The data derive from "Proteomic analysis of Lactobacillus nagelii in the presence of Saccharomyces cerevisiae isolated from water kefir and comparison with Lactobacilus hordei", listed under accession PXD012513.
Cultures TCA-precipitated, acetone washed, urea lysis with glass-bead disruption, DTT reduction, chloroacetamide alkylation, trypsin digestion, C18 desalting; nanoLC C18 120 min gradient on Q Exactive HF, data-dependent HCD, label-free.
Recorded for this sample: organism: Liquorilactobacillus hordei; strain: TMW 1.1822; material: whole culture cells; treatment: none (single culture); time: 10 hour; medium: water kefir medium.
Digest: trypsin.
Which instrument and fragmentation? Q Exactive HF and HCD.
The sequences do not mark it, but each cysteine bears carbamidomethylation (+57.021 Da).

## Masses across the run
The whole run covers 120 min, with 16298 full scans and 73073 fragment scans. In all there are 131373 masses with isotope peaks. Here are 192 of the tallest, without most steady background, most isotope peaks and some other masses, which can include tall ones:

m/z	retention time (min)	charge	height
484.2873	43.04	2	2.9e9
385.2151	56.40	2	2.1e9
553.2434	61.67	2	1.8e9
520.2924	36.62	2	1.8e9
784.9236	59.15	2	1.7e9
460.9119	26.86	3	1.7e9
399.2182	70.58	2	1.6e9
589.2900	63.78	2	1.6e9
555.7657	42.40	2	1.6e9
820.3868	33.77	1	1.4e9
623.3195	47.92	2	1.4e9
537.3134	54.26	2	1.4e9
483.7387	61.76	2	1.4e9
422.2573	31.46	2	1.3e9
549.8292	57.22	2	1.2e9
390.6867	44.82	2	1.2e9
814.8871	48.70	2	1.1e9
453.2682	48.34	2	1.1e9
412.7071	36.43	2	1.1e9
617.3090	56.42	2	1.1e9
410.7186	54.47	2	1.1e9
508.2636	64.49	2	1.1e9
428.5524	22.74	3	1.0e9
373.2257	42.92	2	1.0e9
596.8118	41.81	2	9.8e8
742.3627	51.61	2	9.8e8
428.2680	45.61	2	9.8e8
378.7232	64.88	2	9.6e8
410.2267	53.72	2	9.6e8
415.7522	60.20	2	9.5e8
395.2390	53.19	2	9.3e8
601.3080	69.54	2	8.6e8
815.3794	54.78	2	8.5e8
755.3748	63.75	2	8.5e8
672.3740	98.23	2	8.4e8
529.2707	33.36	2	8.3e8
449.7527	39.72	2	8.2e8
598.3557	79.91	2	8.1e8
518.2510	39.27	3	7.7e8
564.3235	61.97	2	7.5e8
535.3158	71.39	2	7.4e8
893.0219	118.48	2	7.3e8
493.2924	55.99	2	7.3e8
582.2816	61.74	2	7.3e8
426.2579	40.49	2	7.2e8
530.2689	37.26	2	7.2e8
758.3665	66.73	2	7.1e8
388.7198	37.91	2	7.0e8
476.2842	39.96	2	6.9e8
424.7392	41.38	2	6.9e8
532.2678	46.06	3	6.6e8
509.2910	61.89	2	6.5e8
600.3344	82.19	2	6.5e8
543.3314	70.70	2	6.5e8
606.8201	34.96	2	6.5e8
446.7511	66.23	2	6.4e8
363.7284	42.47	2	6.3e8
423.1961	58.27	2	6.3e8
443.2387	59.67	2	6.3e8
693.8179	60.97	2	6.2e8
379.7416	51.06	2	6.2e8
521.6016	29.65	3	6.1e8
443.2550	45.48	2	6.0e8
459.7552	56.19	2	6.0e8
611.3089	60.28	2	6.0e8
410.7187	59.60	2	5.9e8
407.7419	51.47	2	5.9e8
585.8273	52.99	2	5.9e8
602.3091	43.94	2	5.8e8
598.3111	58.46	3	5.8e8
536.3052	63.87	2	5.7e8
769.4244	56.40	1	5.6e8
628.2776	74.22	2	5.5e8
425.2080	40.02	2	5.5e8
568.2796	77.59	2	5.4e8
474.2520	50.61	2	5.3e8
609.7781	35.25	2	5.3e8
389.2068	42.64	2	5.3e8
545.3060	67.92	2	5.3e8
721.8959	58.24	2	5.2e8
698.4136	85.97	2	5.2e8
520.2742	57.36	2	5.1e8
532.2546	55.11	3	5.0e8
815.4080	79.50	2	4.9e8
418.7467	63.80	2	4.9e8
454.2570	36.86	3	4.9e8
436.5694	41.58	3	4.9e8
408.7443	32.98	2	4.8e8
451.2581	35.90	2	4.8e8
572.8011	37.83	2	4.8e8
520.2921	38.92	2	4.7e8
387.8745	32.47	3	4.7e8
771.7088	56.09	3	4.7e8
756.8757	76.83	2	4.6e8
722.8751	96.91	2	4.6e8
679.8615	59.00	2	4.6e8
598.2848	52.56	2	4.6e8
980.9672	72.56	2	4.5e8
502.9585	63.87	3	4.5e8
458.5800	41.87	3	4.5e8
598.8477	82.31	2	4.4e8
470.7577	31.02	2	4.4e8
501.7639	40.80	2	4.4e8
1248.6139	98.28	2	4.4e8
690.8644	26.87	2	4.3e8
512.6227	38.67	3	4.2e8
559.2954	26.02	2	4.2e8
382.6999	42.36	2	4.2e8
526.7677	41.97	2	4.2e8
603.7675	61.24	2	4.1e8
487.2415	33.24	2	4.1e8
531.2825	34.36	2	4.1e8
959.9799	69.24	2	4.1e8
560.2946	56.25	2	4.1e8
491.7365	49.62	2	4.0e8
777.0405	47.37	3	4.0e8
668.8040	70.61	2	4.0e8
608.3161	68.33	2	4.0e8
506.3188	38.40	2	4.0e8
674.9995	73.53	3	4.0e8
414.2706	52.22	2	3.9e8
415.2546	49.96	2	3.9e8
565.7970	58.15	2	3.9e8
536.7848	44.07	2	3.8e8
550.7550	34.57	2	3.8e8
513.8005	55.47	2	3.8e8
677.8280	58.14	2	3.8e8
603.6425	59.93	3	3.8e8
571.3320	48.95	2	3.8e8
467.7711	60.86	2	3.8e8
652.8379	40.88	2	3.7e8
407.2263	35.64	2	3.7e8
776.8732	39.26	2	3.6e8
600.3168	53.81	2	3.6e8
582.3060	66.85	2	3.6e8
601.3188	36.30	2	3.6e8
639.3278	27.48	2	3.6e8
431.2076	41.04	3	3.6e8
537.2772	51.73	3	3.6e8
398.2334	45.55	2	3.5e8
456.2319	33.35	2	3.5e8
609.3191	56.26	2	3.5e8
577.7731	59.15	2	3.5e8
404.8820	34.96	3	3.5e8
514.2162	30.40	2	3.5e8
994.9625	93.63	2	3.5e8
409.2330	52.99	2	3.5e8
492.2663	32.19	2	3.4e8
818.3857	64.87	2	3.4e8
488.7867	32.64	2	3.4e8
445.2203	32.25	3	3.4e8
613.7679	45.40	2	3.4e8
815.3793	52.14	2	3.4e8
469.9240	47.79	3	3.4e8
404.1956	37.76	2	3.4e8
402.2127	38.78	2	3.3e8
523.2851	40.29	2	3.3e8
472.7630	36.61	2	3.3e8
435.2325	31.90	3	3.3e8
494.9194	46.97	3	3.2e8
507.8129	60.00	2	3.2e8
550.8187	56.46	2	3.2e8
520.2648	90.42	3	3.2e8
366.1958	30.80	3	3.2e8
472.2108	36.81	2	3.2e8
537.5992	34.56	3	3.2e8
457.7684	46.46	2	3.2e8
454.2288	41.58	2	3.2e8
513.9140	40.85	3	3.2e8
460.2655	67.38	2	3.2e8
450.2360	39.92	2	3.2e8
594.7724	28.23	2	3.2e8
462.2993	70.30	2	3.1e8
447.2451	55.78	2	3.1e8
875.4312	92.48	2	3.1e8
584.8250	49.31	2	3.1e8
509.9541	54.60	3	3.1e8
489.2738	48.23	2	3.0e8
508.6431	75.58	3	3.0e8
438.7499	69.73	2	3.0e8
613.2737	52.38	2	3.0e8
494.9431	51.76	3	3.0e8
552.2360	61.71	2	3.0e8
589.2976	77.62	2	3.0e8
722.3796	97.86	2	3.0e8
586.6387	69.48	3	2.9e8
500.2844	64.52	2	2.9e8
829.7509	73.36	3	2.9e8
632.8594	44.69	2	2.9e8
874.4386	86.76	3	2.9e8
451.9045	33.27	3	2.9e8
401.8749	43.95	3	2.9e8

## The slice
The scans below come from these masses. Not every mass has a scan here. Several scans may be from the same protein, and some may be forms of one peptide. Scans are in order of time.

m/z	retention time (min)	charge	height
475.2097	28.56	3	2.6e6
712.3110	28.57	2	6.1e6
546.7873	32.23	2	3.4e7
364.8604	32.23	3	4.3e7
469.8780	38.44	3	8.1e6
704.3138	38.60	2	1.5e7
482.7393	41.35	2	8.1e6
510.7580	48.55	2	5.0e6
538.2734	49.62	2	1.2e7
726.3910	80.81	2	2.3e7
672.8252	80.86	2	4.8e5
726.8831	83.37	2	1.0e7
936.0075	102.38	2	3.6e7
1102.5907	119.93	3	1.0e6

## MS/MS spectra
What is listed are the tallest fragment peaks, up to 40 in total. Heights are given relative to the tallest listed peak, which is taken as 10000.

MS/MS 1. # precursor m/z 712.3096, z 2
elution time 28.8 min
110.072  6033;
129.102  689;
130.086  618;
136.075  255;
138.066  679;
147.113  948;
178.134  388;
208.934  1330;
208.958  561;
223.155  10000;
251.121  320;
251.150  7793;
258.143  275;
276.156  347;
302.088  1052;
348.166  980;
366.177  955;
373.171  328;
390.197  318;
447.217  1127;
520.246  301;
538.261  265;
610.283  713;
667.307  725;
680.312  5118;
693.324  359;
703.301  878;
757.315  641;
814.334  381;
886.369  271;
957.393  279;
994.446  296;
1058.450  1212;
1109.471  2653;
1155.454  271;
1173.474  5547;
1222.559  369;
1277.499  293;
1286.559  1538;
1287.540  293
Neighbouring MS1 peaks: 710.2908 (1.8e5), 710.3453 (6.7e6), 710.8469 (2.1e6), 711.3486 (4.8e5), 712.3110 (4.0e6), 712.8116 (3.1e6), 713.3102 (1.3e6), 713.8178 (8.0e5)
Suggested sequence: HIDTAEM[Oxidation]YGNEK
Probability: 99%
Ion assignments:
a2	223.155
b2	251.150
imm. H	110.072
y10	1173.474
precursor-CH4SO++	680.312
y10-CH4SO	1109.471
y11	1286.559
y9	1058.450
y4	447.217
b3-H2O	348.166
b3	366.177
y1	147.113
precursor-H2O++	703.301
b6	667.307
y5	610.283
y1-H2O	129.102
y6	757.315
y1-NH3	130.086
b7	814.334
y11-CH4SO	1222.559
y6-CH4SO	693.324
y2	276.156
y3-NH3	373.171
y3	390.197
b5-H2O	520.246
y9-CH4SO	994.446
b11	1277.499
y8	957.393
y2-H2O	258.143
y7	886.369
y10-H2O	1155.454
b5	538.261
imm. Y	136.075

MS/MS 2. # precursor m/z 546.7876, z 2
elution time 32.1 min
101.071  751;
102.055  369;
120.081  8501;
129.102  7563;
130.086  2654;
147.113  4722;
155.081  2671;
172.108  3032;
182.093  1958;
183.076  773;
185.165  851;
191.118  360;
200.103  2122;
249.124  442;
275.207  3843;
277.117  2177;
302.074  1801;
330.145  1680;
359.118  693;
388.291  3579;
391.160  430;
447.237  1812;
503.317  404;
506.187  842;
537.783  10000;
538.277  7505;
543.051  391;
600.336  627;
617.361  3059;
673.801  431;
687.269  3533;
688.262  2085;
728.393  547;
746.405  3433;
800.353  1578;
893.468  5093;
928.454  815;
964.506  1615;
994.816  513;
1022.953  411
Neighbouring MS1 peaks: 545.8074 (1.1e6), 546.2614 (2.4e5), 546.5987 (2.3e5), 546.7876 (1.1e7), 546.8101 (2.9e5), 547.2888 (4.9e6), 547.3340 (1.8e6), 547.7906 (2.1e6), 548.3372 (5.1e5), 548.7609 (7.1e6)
Suggested sequence: QAFENDIKK
Probability: 99%
Ion assignments:
precursor-H2O++	537.783
imm. F	120.081
y1-H2O	129.102
precursor-NH3++	538.277
y7	893.468
y1	147.113
y2	275.207
y3	388.291
b6-H2O	687.269
y6	746.405
y5	617.361
a2	172.108
y1-NH3	130.086
internal FE	277.117
b2	200.103
b6-NH3	688.262
b2-H2O	182.093
y7++	447.237
b3-NH3	330.145
y8	964.506
b7-H2O	800.353
internal FEND	506.187
b8-H2O	928.454
b2-NH3	183.076
a1	101.071
internal END	359.118
y5-NH3	600.336
y6-H2O	728.393
internal FE-CO	249.124
internal FEN	391.160
y4	503.317
imm. E	102.055

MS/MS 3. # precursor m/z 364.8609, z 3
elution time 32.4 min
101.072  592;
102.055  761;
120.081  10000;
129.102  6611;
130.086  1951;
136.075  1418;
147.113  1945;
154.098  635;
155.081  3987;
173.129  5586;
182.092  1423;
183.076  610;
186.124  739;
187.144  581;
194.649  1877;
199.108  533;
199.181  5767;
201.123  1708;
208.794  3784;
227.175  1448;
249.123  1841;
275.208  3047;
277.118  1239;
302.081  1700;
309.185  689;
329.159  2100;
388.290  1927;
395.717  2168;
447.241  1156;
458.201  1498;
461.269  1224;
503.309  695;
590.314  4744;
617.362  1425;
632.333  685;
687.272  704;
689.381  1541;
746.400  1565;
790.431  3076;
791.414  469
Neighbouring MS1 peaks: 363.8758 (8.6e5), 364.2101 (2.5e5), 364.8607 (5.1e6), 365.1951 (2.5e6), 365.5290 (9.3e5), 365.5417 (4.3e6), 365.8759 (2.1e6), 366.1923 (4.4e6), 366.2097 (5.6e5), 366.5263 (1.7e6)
The same neutral mass as scan 2, in a different charge state and at about the same time. The peaks in common include scan 2's y1, y2, y3, y4, y5, y6 and y7++.
Suggested sequence: QAFENDIKK
Probability: 99%
Ion assignments:
imm. F	120.081
y1-H2O	129.102
y2	275.208
b3-H2O	329.159
y1-NH3	130.086
y1	147.113
y3	388.290
y3++	194.649
y6	746.400
b4-H2O	458.201
y5	617.362
b2-H2O	182.092
y7++	447.241
imm. E	102.055
b6-H2O	687.272
y4	503.309
y5++	309.185
b2-NH3	183.076
a1	101.072

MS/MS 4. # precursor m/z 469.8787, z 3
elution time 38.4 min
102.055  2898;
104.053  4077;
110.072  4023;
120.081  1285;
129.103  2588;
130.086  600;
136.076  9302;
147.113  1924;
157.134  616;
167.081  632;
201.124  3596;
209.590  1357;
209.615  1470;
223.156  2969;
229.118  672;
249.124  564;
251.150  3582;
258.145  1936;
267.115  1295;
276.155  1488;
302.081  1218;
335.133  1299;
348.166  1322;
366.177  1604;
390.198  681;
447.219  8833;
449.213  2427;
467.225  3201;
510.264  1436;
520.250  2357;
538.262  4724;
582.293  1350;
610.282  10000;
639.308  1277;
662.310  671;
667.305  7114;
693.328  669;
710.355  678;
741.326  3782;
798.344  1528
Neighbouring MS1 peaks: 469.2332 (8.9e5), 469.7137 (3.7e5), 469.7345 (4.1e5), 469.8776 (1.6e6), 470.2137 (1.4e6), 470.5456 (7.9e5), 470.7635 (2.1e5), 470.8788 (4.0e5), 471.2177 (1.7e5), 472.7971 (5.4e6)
Relative to scan 1, the neutral mass is about 15.99 Da lighter. Recurring here: scan 1's b3, b5, b6, y1, y2, y3, y4 and y5. Shifted by that mass: that scan's b7 to 798.344, y6 to 741.326.
Suggested sequence: HIDTAEMYGNEK
Probability: 99%
Ion assignments:
y5	610.282
imm. Y	136.076
y4	447.219
b6	667.305
b5	538.262
imm. M	104.053
imm. H	110.072
y6	741.326
internal ID-CO	201.124
b2	251.150
b4	467.225
a2	223.156
imm. E	102.055
y1-H2O	129.103
b4-H2O	449.213
b5-H2O	520.250
y2-H2O	258.145
y1	147.113
b3	366.177
b7	798.344
y2	276.155
a5	510.264
b3-H2O	348.166
internal YGN	335.133
a6	639.308
y3	390.198
internal ID	229.118
y1-NH3	130.086

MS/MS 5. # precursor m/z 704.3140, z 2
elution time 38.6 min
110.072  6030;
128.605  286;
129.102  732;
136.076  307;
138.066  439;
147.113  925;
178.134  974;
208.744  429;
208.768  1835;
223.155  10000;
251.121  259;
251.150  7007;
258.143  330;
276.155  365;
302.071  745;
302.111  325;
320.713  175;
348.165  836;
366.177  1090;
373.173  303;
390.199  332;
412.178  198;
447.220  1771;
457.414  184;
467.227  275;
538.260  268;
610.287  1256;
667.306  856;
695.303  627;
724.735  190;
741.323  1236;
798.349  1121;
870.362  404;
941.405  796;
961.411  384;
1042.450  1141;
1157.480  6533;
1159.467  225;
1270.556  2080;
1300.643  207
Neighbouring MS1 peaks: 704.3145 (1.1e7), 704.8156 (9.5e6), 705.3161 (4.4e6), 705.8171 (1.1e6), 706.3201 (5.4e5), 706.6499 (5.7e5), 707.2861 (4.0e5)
The same neutral mass as scan 4, at another charge and at about the same time. Shared peaks include scan 4's b6, b7, y1, y2, y3, y4, y5 and y6.
Suggested sequence: HIDTAEMYGNEK
Probability: 99%
Ion assignments:
a2	223.155
b2	251.150
y10	1157.480
imm. H	110.072
y11	1270.556
y4	447.220
y5	610.287
y6	741.323
y9	1042.450
b7	798.349
b3	366.177
y1	147.113
b6	667.306
b3-H2O	348.165
y8	941.405
y1-H2O	129.102
precursor-H2O++	695.303
y7	870.362
b8	961.411
y2	276.155
y3	390.199
y2-H2O	258.143
imm. Y	136.076
y3-NH3	373.173
b4	467.227
b5	538.260

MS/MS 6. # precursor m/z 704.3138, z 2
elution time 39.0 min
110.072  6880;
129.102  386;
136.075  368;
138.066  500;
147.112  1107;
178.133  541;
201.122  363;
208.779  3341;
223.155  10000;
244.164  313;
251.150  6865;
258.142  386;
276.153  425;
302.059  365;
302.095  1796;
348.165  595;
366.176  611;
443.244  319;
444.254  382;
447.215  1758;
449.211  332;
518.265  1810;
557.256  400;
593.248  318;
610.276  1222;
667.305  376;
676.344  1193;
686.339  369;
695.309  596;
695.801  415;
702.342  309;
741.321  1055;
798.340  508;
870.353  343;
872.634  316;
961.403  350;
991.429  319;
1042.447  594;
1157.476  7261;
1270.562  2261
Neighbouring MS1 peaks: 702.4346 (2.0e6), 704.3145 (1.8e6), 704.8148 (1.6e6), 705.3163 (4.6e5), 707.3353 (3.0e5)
The same precursor as scan 5 and at about the same time. Shared peaks include that scan's y2, y4, y5, y6, y7, y9, y10 and y11.
Suggested sequence: HIDTAEMYGNEK
Probability: 99%
Ion assignments:
a2	223.155
y10	1157.476
imm. H	110.072
b2	251.150
y11	1270.562
y4	447.215
y5	610.276
y1	147.112
y6	741.321
b3	366.176
precursor-H2O++	695.309
b3-H2O	348.165
y9	1042.447
b7	798.340
y2	276.153
precursor-NH3++	695.801
y2-H2O	258.142
y1-H2O	129.102
b6	667.305
imm. Y	136.075
b8	961.403
y7	870.353
b4-H2O	449.211
y5-NH3	593.248

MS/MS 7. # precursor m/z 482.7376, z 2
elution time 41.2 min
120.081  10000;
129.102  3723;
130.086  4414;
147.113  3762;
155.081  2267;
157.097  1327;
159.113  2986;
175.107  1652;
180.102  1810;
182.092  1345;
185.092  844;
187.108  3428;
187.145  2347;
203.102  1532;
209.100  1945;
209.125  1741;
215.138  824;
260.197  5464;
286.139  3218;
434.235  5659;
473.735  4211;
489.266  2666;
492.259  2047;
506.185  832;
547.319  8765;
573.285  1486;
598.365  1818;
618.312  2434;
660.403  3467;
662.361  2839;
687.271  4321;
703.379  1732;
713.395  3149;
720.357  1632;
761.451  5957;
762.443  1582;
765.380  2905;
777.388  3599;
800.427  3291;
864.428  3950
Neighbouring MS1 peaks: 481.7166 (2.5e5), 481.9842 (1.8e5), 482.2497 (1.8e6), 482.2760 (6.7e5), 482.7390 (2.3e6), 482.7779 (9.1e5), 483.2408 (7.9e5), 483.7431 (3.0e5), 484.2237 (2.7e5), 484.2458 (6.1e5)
Relative to scan 2, this peptide measures about 128.10 Da lighter. The peaks in common include scan 2's y1. Shifted by that mass: scan 2's y3 to 260.197 (y2 here), y5 to 489.266 (y4 here), y6 to 618.312 (y5 here), y7 to 765.380 (y6 here).
Suggested sequence: QAFENDIK
Probability: 90%
Ion assignments:
imm. F	120.081
y2	260.197
y1-NH3	130.086
b6-H2O	687.271
precursor-H2O++	473.735
y1	147.113
y1-H2O	129.102
y6	765.380
y4	489.266
y5	618.312
b2-H2O	182.092
internal FEND	506.185

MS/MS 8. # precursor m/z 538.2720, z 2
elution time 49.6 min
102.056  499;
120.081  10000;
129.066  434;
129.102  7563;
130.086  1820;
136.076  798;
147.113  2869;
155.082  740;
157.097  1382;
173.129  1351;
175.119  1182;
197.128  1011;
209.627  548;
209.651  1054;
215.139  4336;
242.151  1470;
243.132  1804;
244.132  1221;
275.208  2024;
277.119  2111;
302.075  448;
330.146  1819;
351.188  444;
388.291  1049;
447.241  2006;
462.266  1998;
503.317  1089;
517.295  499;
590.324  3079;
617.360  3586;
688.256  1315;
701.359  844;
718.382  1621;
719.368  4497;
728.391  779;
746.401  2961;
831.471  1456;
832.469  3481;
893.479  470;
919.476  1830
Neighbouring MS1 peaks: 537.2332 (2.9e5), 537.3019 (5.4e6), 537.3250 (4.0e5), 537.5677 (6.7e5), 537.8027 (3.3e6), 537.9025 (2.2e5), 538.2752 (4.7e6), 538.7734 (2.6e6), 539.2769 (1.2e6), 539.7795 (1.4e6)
Compared with scan 2, the neutral mass is about 17.03 Da lighter. Recurring here: that scan's y1, y2, y3, y4, y5, y6, y7 and y7++.
Suggested sequence: [Gln->pyro-Glu]-QAFENDIKK
Probability: 99%
Ion assignments:
imm. F	120.081
y1-H2O	129.102
y5	617.360
y6	746.401
y1	147.113
internal FE	277.119
y2	275.208
y7++	447.241
y1-NH3	130.086
b3	330.146
b6	688.256
y4	503.317
y3	388.291
y6-H2O	728.391
a2	155.082
imm. E	102.056
y7	893.479

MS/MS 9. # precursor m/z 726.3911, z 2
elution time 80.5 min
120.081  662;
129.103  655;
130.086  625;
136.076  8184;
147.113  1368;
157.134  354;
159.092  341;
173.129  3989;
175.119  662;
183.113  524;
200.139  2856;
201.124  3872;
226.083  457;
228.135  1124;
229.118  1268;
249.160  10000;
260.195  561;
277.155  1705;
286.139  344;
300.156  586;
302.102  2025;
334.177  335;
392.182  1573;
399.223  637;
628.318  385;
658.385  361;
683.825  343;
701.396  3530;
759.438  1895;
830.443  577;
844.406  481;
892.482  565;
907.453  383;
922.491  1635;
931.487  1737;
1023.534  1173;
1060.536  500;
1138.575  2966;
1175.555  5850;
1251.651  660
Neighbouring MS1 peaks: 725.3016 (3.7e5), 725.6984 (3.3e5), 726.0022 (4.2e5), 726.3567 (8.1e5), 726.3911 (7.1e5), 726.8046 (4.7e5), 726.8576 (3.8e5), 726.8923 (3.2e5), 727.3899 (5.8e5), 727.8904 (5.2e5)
Suggested sequence: SLIDTYTLNNGIK
Probability: 99%
Ion assignments:
imm. Y	136.076
b11-NH3	1175.555
a2	173.129
b2	201.124
y10	1138.575
internal LN-CO	200.139
y7	759.438
y8	922.491
y1	147.113
internal ID	229.118
y9	1023.534
internal LN	228.135
y11	1251.651
y1-H2O	129.103
y1-NH3	130.086
y2	260.195
b2-H2O	183.113
y6	658.385

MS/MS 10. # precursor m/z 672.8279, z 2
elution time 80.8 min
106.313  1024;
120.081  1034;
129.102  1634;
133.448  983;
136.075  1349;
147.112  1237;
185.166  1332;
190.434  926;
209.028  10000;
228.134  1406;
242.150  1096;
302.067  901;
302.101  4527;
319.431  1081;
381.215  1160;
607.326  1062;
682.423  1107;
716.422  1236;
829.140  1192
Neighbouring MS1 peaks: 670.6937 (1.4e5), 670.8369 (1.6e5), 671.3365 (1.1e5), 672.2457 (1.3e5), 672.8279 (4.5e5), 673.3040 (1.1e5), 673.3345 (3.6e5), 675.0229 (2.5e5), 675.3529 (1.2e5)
Suggested sequence: unidentified

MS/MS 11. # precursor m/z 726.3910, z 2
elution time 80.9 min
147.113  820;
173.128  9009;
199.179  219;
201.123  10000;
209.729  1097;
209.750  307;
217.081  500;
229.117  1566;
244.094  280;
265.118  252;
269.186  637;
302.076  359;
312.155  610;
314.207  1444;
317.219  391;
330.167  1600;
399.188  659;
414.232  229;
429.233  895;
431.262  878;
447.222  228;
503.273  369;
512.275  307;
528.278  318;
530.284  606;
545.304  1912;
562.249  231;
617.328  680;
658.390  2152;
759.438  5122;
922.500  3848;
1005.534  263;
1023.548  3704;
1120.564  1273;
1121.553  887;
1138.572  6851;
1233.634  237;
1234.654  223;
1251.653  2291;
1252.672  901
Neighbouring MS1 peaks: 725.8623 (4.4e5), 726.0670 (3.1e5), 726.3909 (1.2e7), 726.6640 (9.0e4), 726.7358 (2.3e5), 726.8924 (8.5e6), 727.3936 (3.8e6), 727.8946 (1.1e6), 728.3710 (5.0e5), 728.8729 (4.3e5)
The same precursor as scan 9 and at about the same time. The peaks in common include that scan's b2, y1, y6, y7, y8, y9, y10 and y11.
Suggested sequence: SLIDTYTLNNGIK
Probability: 99%
Ion assignments:
b2	201.123
a2	173.128
y10	1138.572
y7	759.438
y8	922.500
y9	1023.548
y11	1251.653
y6	658.390
y5	545.304
internal IDT	330.167
internal ID	229.117
b3	314.207
y10-H2O	1120.564
b4	429.233
y10-NH3	1121.553
y4	431.262
y1	147.113
y11-H2O++	617.328
internal IDT-H2O	312.155
b5	530.284
internal DT	217.081
y3	317.219
y9-H2O++	503.273
y5-NH3	528.278
y9++	512.275
y9-H2O	1005.534
internal TY	265.118
y4-NH3	414.232

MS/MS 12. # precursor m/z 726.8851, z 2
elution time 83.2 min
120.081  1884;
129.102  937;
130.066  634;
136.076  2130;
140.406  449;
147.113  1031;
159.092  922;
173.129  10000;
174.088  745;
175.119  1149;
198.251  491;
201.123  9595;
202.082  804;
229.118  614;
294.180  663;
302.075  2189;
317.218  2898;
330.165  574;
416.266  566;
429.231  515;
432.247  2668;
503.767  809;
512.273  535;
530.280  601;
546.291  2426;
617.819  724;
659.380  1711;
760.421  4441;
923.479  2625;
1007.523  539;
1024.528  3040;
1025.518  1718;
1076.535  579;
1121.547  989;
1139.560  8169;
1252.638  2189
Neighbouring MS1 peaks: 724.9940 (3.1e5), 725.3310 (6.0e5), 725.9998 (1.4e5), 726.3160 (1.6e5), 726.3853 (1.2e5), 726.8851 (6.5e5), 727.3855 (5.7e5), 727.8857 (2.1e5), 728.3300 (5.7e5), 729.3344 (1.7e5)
Against scan 9, this peptide measures about 0.99 Da heavier. The peaks in common include that scan's b2 and y1. Shifted by that mass: that scan's y6 to 659.380, y7 to 760.421, y8 to 923.479, y9 to 1024.528, y10 to 1139.560.
Suggested sequence: SLIDTYTLNN[Deamidated]GIK
Probability: 99%
Ion assignments:
a2	173.129
b2	201.123
y10	1139.560
y7	760.421
y9	1024.528
y3	317.218
y4	432.247
y8	923.479
y5	546.291
y11	1252.638
imm. Y	136.076
y6	659.380
y1	147.113
y10-H2O	1121.547
y1-H2O	129.102
y9-H2O++	503.767
y11-H2O++	617.819
internal ID	229.118
b5	530.280
internal IDT	330.165
y9-NH3	1007.523
b5-H2O	512.273
b4	429.231

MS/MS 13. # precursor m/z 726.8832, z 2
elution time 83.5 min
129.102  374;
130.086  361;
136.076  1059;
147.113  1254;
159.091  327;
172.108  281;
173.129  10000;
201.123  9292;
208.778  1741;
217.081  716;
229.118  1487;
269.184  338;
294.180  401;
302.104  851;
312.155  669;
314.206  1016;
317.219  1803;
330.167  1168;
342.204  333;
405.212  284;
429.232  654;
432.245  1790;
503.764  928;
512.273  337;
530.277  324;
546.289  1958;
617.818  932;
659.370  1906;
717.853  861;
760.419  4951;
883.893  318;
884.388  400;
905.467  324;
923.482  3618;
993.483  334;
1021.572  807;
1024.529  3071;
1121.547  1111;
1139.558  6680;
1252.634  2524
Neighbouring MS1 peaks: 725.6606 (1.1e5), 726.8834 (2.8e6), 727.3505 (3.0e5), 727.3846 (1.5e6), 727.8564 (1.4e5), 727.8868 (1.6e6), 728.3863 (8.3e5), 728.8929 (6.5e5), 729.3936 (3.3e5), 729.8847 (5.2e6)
Same precursor as scan 12 and at about the same time. Shared peaks include that scan's y4, y5, y6, y7, y8, y9, y10 and y11.
Suggested sequence: SLIDTYTLNN[Deamidated]GIK
Probability: 99%
Ion assignments:
a2	173.129
b2	201.123
y10	1139.558
y7	760.419
y8	923.482
y9	1024.529
y11	1252.634
y5	546.289
y6	659.370
y3	317.219
y4	432.245
internal ID	229.118
y1	147.113
internal IDT	330.167
y10-H2O	1121.547
imm. Y	136.076
b3	314.206
y11-H2O++	617.818
y9-H2O++	503.764
internal DT	217.081
internal IDT-H2O	312.155
b4	429.232
y1-H2O	129.102
y1-NH3	130.086
b5-H2O	512.273
internal LID	342.204
b5	530.277
y8-H2O	905.467

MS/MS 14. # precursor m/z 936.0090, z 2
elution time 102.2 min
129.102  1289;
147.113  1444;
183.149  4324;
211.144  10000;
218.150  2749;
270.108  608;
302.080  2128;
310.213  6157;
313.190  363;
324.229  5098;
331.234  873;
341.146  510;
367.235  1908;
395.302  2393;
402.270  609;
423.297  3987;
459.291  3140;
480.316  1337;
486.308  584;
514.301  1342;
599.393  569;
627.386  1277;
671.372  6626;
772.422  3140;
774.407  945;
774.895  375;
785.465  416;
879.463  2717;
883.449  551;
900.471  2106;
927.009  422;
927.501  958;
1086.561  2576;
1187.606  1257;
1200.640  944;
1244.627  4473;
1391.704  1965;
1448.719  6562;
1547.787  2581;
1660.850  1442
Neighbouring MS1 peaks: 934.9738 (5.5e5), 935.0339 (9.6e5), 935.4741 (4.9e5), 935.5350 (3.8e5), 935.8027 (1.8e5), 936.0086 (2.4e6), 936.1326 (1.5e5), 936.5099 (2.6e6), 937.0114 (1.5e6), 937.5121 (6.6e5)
Suggested sequence: IPIVGFGTWQTPDGAIAK
Probability: 99%
Ion assignments:
b2	211.144
y7	671.372
y14	1448.719
internal PIV	310.213
b3	324.229
y12	1244.627
a2	183.149
b4	423.297
y5	459.291
y8	772.422
y2	218.150
y17++	879.463
y15	1547.787
y10	1086.561
a4	395.302
y9	900.471
y13	1391.704
internal PIVG	367.235
y1	147.113
internal PIVGF	514.301
b5	480.316
y1-H2O	129.102
b6	627.386
y11	1187.606
precursor-NH3++	927.501
b11	1200.640
y3	331.234
y4	402.270
internal PDG	270.108
a6	599.393
y9-NH3	883.449
internal PDGA	341.146
precursor-H2O++	927.009

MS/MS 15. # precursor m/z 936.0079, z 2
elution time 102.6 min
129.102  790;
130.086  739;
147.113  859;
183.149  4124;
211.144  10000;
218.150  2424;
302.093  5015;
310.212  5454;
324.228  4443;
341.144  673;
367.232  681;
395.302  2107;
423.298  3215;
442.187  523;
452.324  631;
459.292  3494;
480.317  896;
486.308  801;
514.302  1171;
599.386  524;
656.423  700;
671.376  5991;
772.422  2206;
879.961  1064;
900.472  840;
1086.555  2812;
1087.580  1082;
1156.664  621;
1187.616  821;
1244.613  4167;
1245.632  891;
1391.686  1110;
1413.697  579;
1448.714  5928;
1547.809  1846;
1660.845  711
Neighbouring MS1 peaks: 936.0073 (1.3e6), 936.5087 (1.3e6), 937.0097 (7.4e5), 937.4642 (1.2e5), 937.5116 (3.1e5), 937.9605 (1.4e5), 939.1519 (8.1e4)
The same precursor as scan 14 and at about the same time. Shared peaks include that scan's y8, y9, y10, y11, y12, y13, y14 and y15.
Suggested sequence: IPIVGFGTWQTPDGAIAK
Probability: 99%
Ion assignments:
b2	211.144
y7	671.376
y14	1448.714
internal PIV	310.212
b3	324.228
y12	1244.613
a2	183.149
y5	459.292
b4	423.298
y10	1086.555
y2	218.150
y8	772.422
a4	395.302
y15	1547.809
internal PIVGF	514.302
y13	1391.686
b5	480.317
y1	147.113
y9	900.472
y11	1187.616
y1-H2O	129.102
y1-NH3	130.086
y16	1660.845
internal PIVG	367.232
internal PDGA	341.144
a5	452.324

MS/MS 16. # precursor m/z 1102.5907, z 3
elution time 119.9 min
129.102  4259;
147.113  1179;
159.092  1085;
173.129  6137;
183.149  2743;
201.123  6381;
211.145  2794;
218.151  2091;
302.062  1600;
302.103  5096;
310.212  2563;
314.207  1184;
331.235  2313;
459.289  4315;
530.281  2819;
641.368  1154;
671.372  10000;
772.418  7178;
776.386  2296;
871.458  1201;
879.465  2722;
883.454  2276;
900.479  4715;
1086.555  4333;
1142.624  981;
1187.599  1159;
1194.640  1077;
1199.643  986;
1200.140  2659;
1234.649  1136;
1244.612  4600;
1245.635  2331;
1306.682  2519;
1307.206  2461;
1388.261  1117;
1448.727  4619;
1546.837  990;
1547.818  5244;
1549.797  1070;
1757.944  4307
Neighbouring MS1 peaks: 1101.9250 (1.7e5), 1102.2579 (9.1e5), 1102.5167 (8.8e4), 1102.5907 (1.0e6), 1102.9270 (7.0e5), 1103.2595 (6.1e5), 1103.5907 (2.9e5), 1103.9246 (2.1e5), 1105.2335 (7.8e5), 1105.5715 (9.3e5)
Suggested sequence: SLIDTYTLNN[Deamidated]GIKIPIVGFGTWQTPDGAIAK with an M+1 precursor
Probability: 85%
Ion assignments:
y7	671.372
y8	772.418
b2	201.123
a2	173.129
b14	1547.818
y9	900.479
y14	1448.727
y12	1244.612
y10	1086.555
y5	459.289
b16	1757.944
y1-H2O	129.102
b5	530.281
internal IP	211.145
internal IP-CO	183.149
y17++	879.465
y23++ M+1	1200.140
internal PIV	310.212
y3	331.235
b7-H2O	776.386
y9-NH3	883.454
y2	218.151
b3	314.207
y1	147.113
y11	1187.599
y26++	1388.261
imm. W	159.092
b22-NH3++	1194.640
y23++	1199.643
y22++	1142.624

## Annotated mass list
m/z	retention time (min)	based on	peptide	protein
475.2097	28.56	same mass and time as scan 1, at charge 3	HIDTAEM[Oxidation]YGNEK	2,5-diketo-D-gluconic acid reductase (A0A3S6QRQ7)
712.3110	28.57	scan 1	HIDTAEM[Oxidation]YGNEK	2,5-diketo-D-gluconic acid reductase (A0A3S6QRQ7)
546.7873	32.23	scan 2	QAFENDIKK	Phosphoglucomutase (A0A3Q8C8Z5)
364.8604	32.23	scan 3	QAFENDIKK	Phosphoglucomutase (A0A3Q8C8Z5)
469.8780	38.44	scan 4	HIDTAEMYGNEK	2,5-diketo-D-gluconic acid reductase (A0A3S6QRQ7)
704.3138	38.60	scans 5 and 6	HIDTAEMYGNEK	2,5-diketo-D-gluconic acid reductase (A0A3S6QRQ7)
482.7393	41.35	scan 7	QAFENDIK	Phosphoglucomutase (A0A3Q8C8Z5)
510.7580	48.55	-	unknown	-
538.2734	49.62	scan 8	[Gln->pyro-Glu]-QAFENDIKK	Phosphoglucomutase (A0A3Q8C8Z5)
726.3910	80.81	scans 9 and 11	SLIDTYTLNNGIK	2,5-diketo-D-gluconic acid reductase (A0A3S6QRQ7)
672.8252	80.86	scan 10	unknown	-
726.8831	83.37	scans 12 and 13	SLIDTYTLNN[Deamidated]GIK	2,5-diketo-D-gluconic acid reductase (A0A3S6QRQ7)
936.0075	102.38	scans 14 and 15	IPIVGFGTWQTPDGAIAK	2,5-diketo-D-gluconic acid reductase (A0A3S6QRQ7)
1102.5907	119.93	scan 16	SLIDTYTLNN[Deamidated]GIKIPIVGFGTWQTPDGAIAK with an M+1 precursor	2,5-diketo-D-gluconic acid reductase (A0A3S6QRQ7)

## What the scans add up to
- Scans 1, 4, 5, 6, 9, 11, 12, 13, 14, 15 and 16: 4 peptides of 2,5-diketo-D-gluconic acid reductase (BSQ49_11720, A0A3S6QRQ7, Liquorilactobacillus hordei). These scans cover residues 3-33 and 46-57 of its 284 residues.
- Scans 2, 3, 7 and 8: 2 peptides of Phosphoglucomutase (BSQ49_03095, A0A3Q8C8Z5, Liquorilactobacillus hordei). These scans cover residues 563-571 of its 575 residues.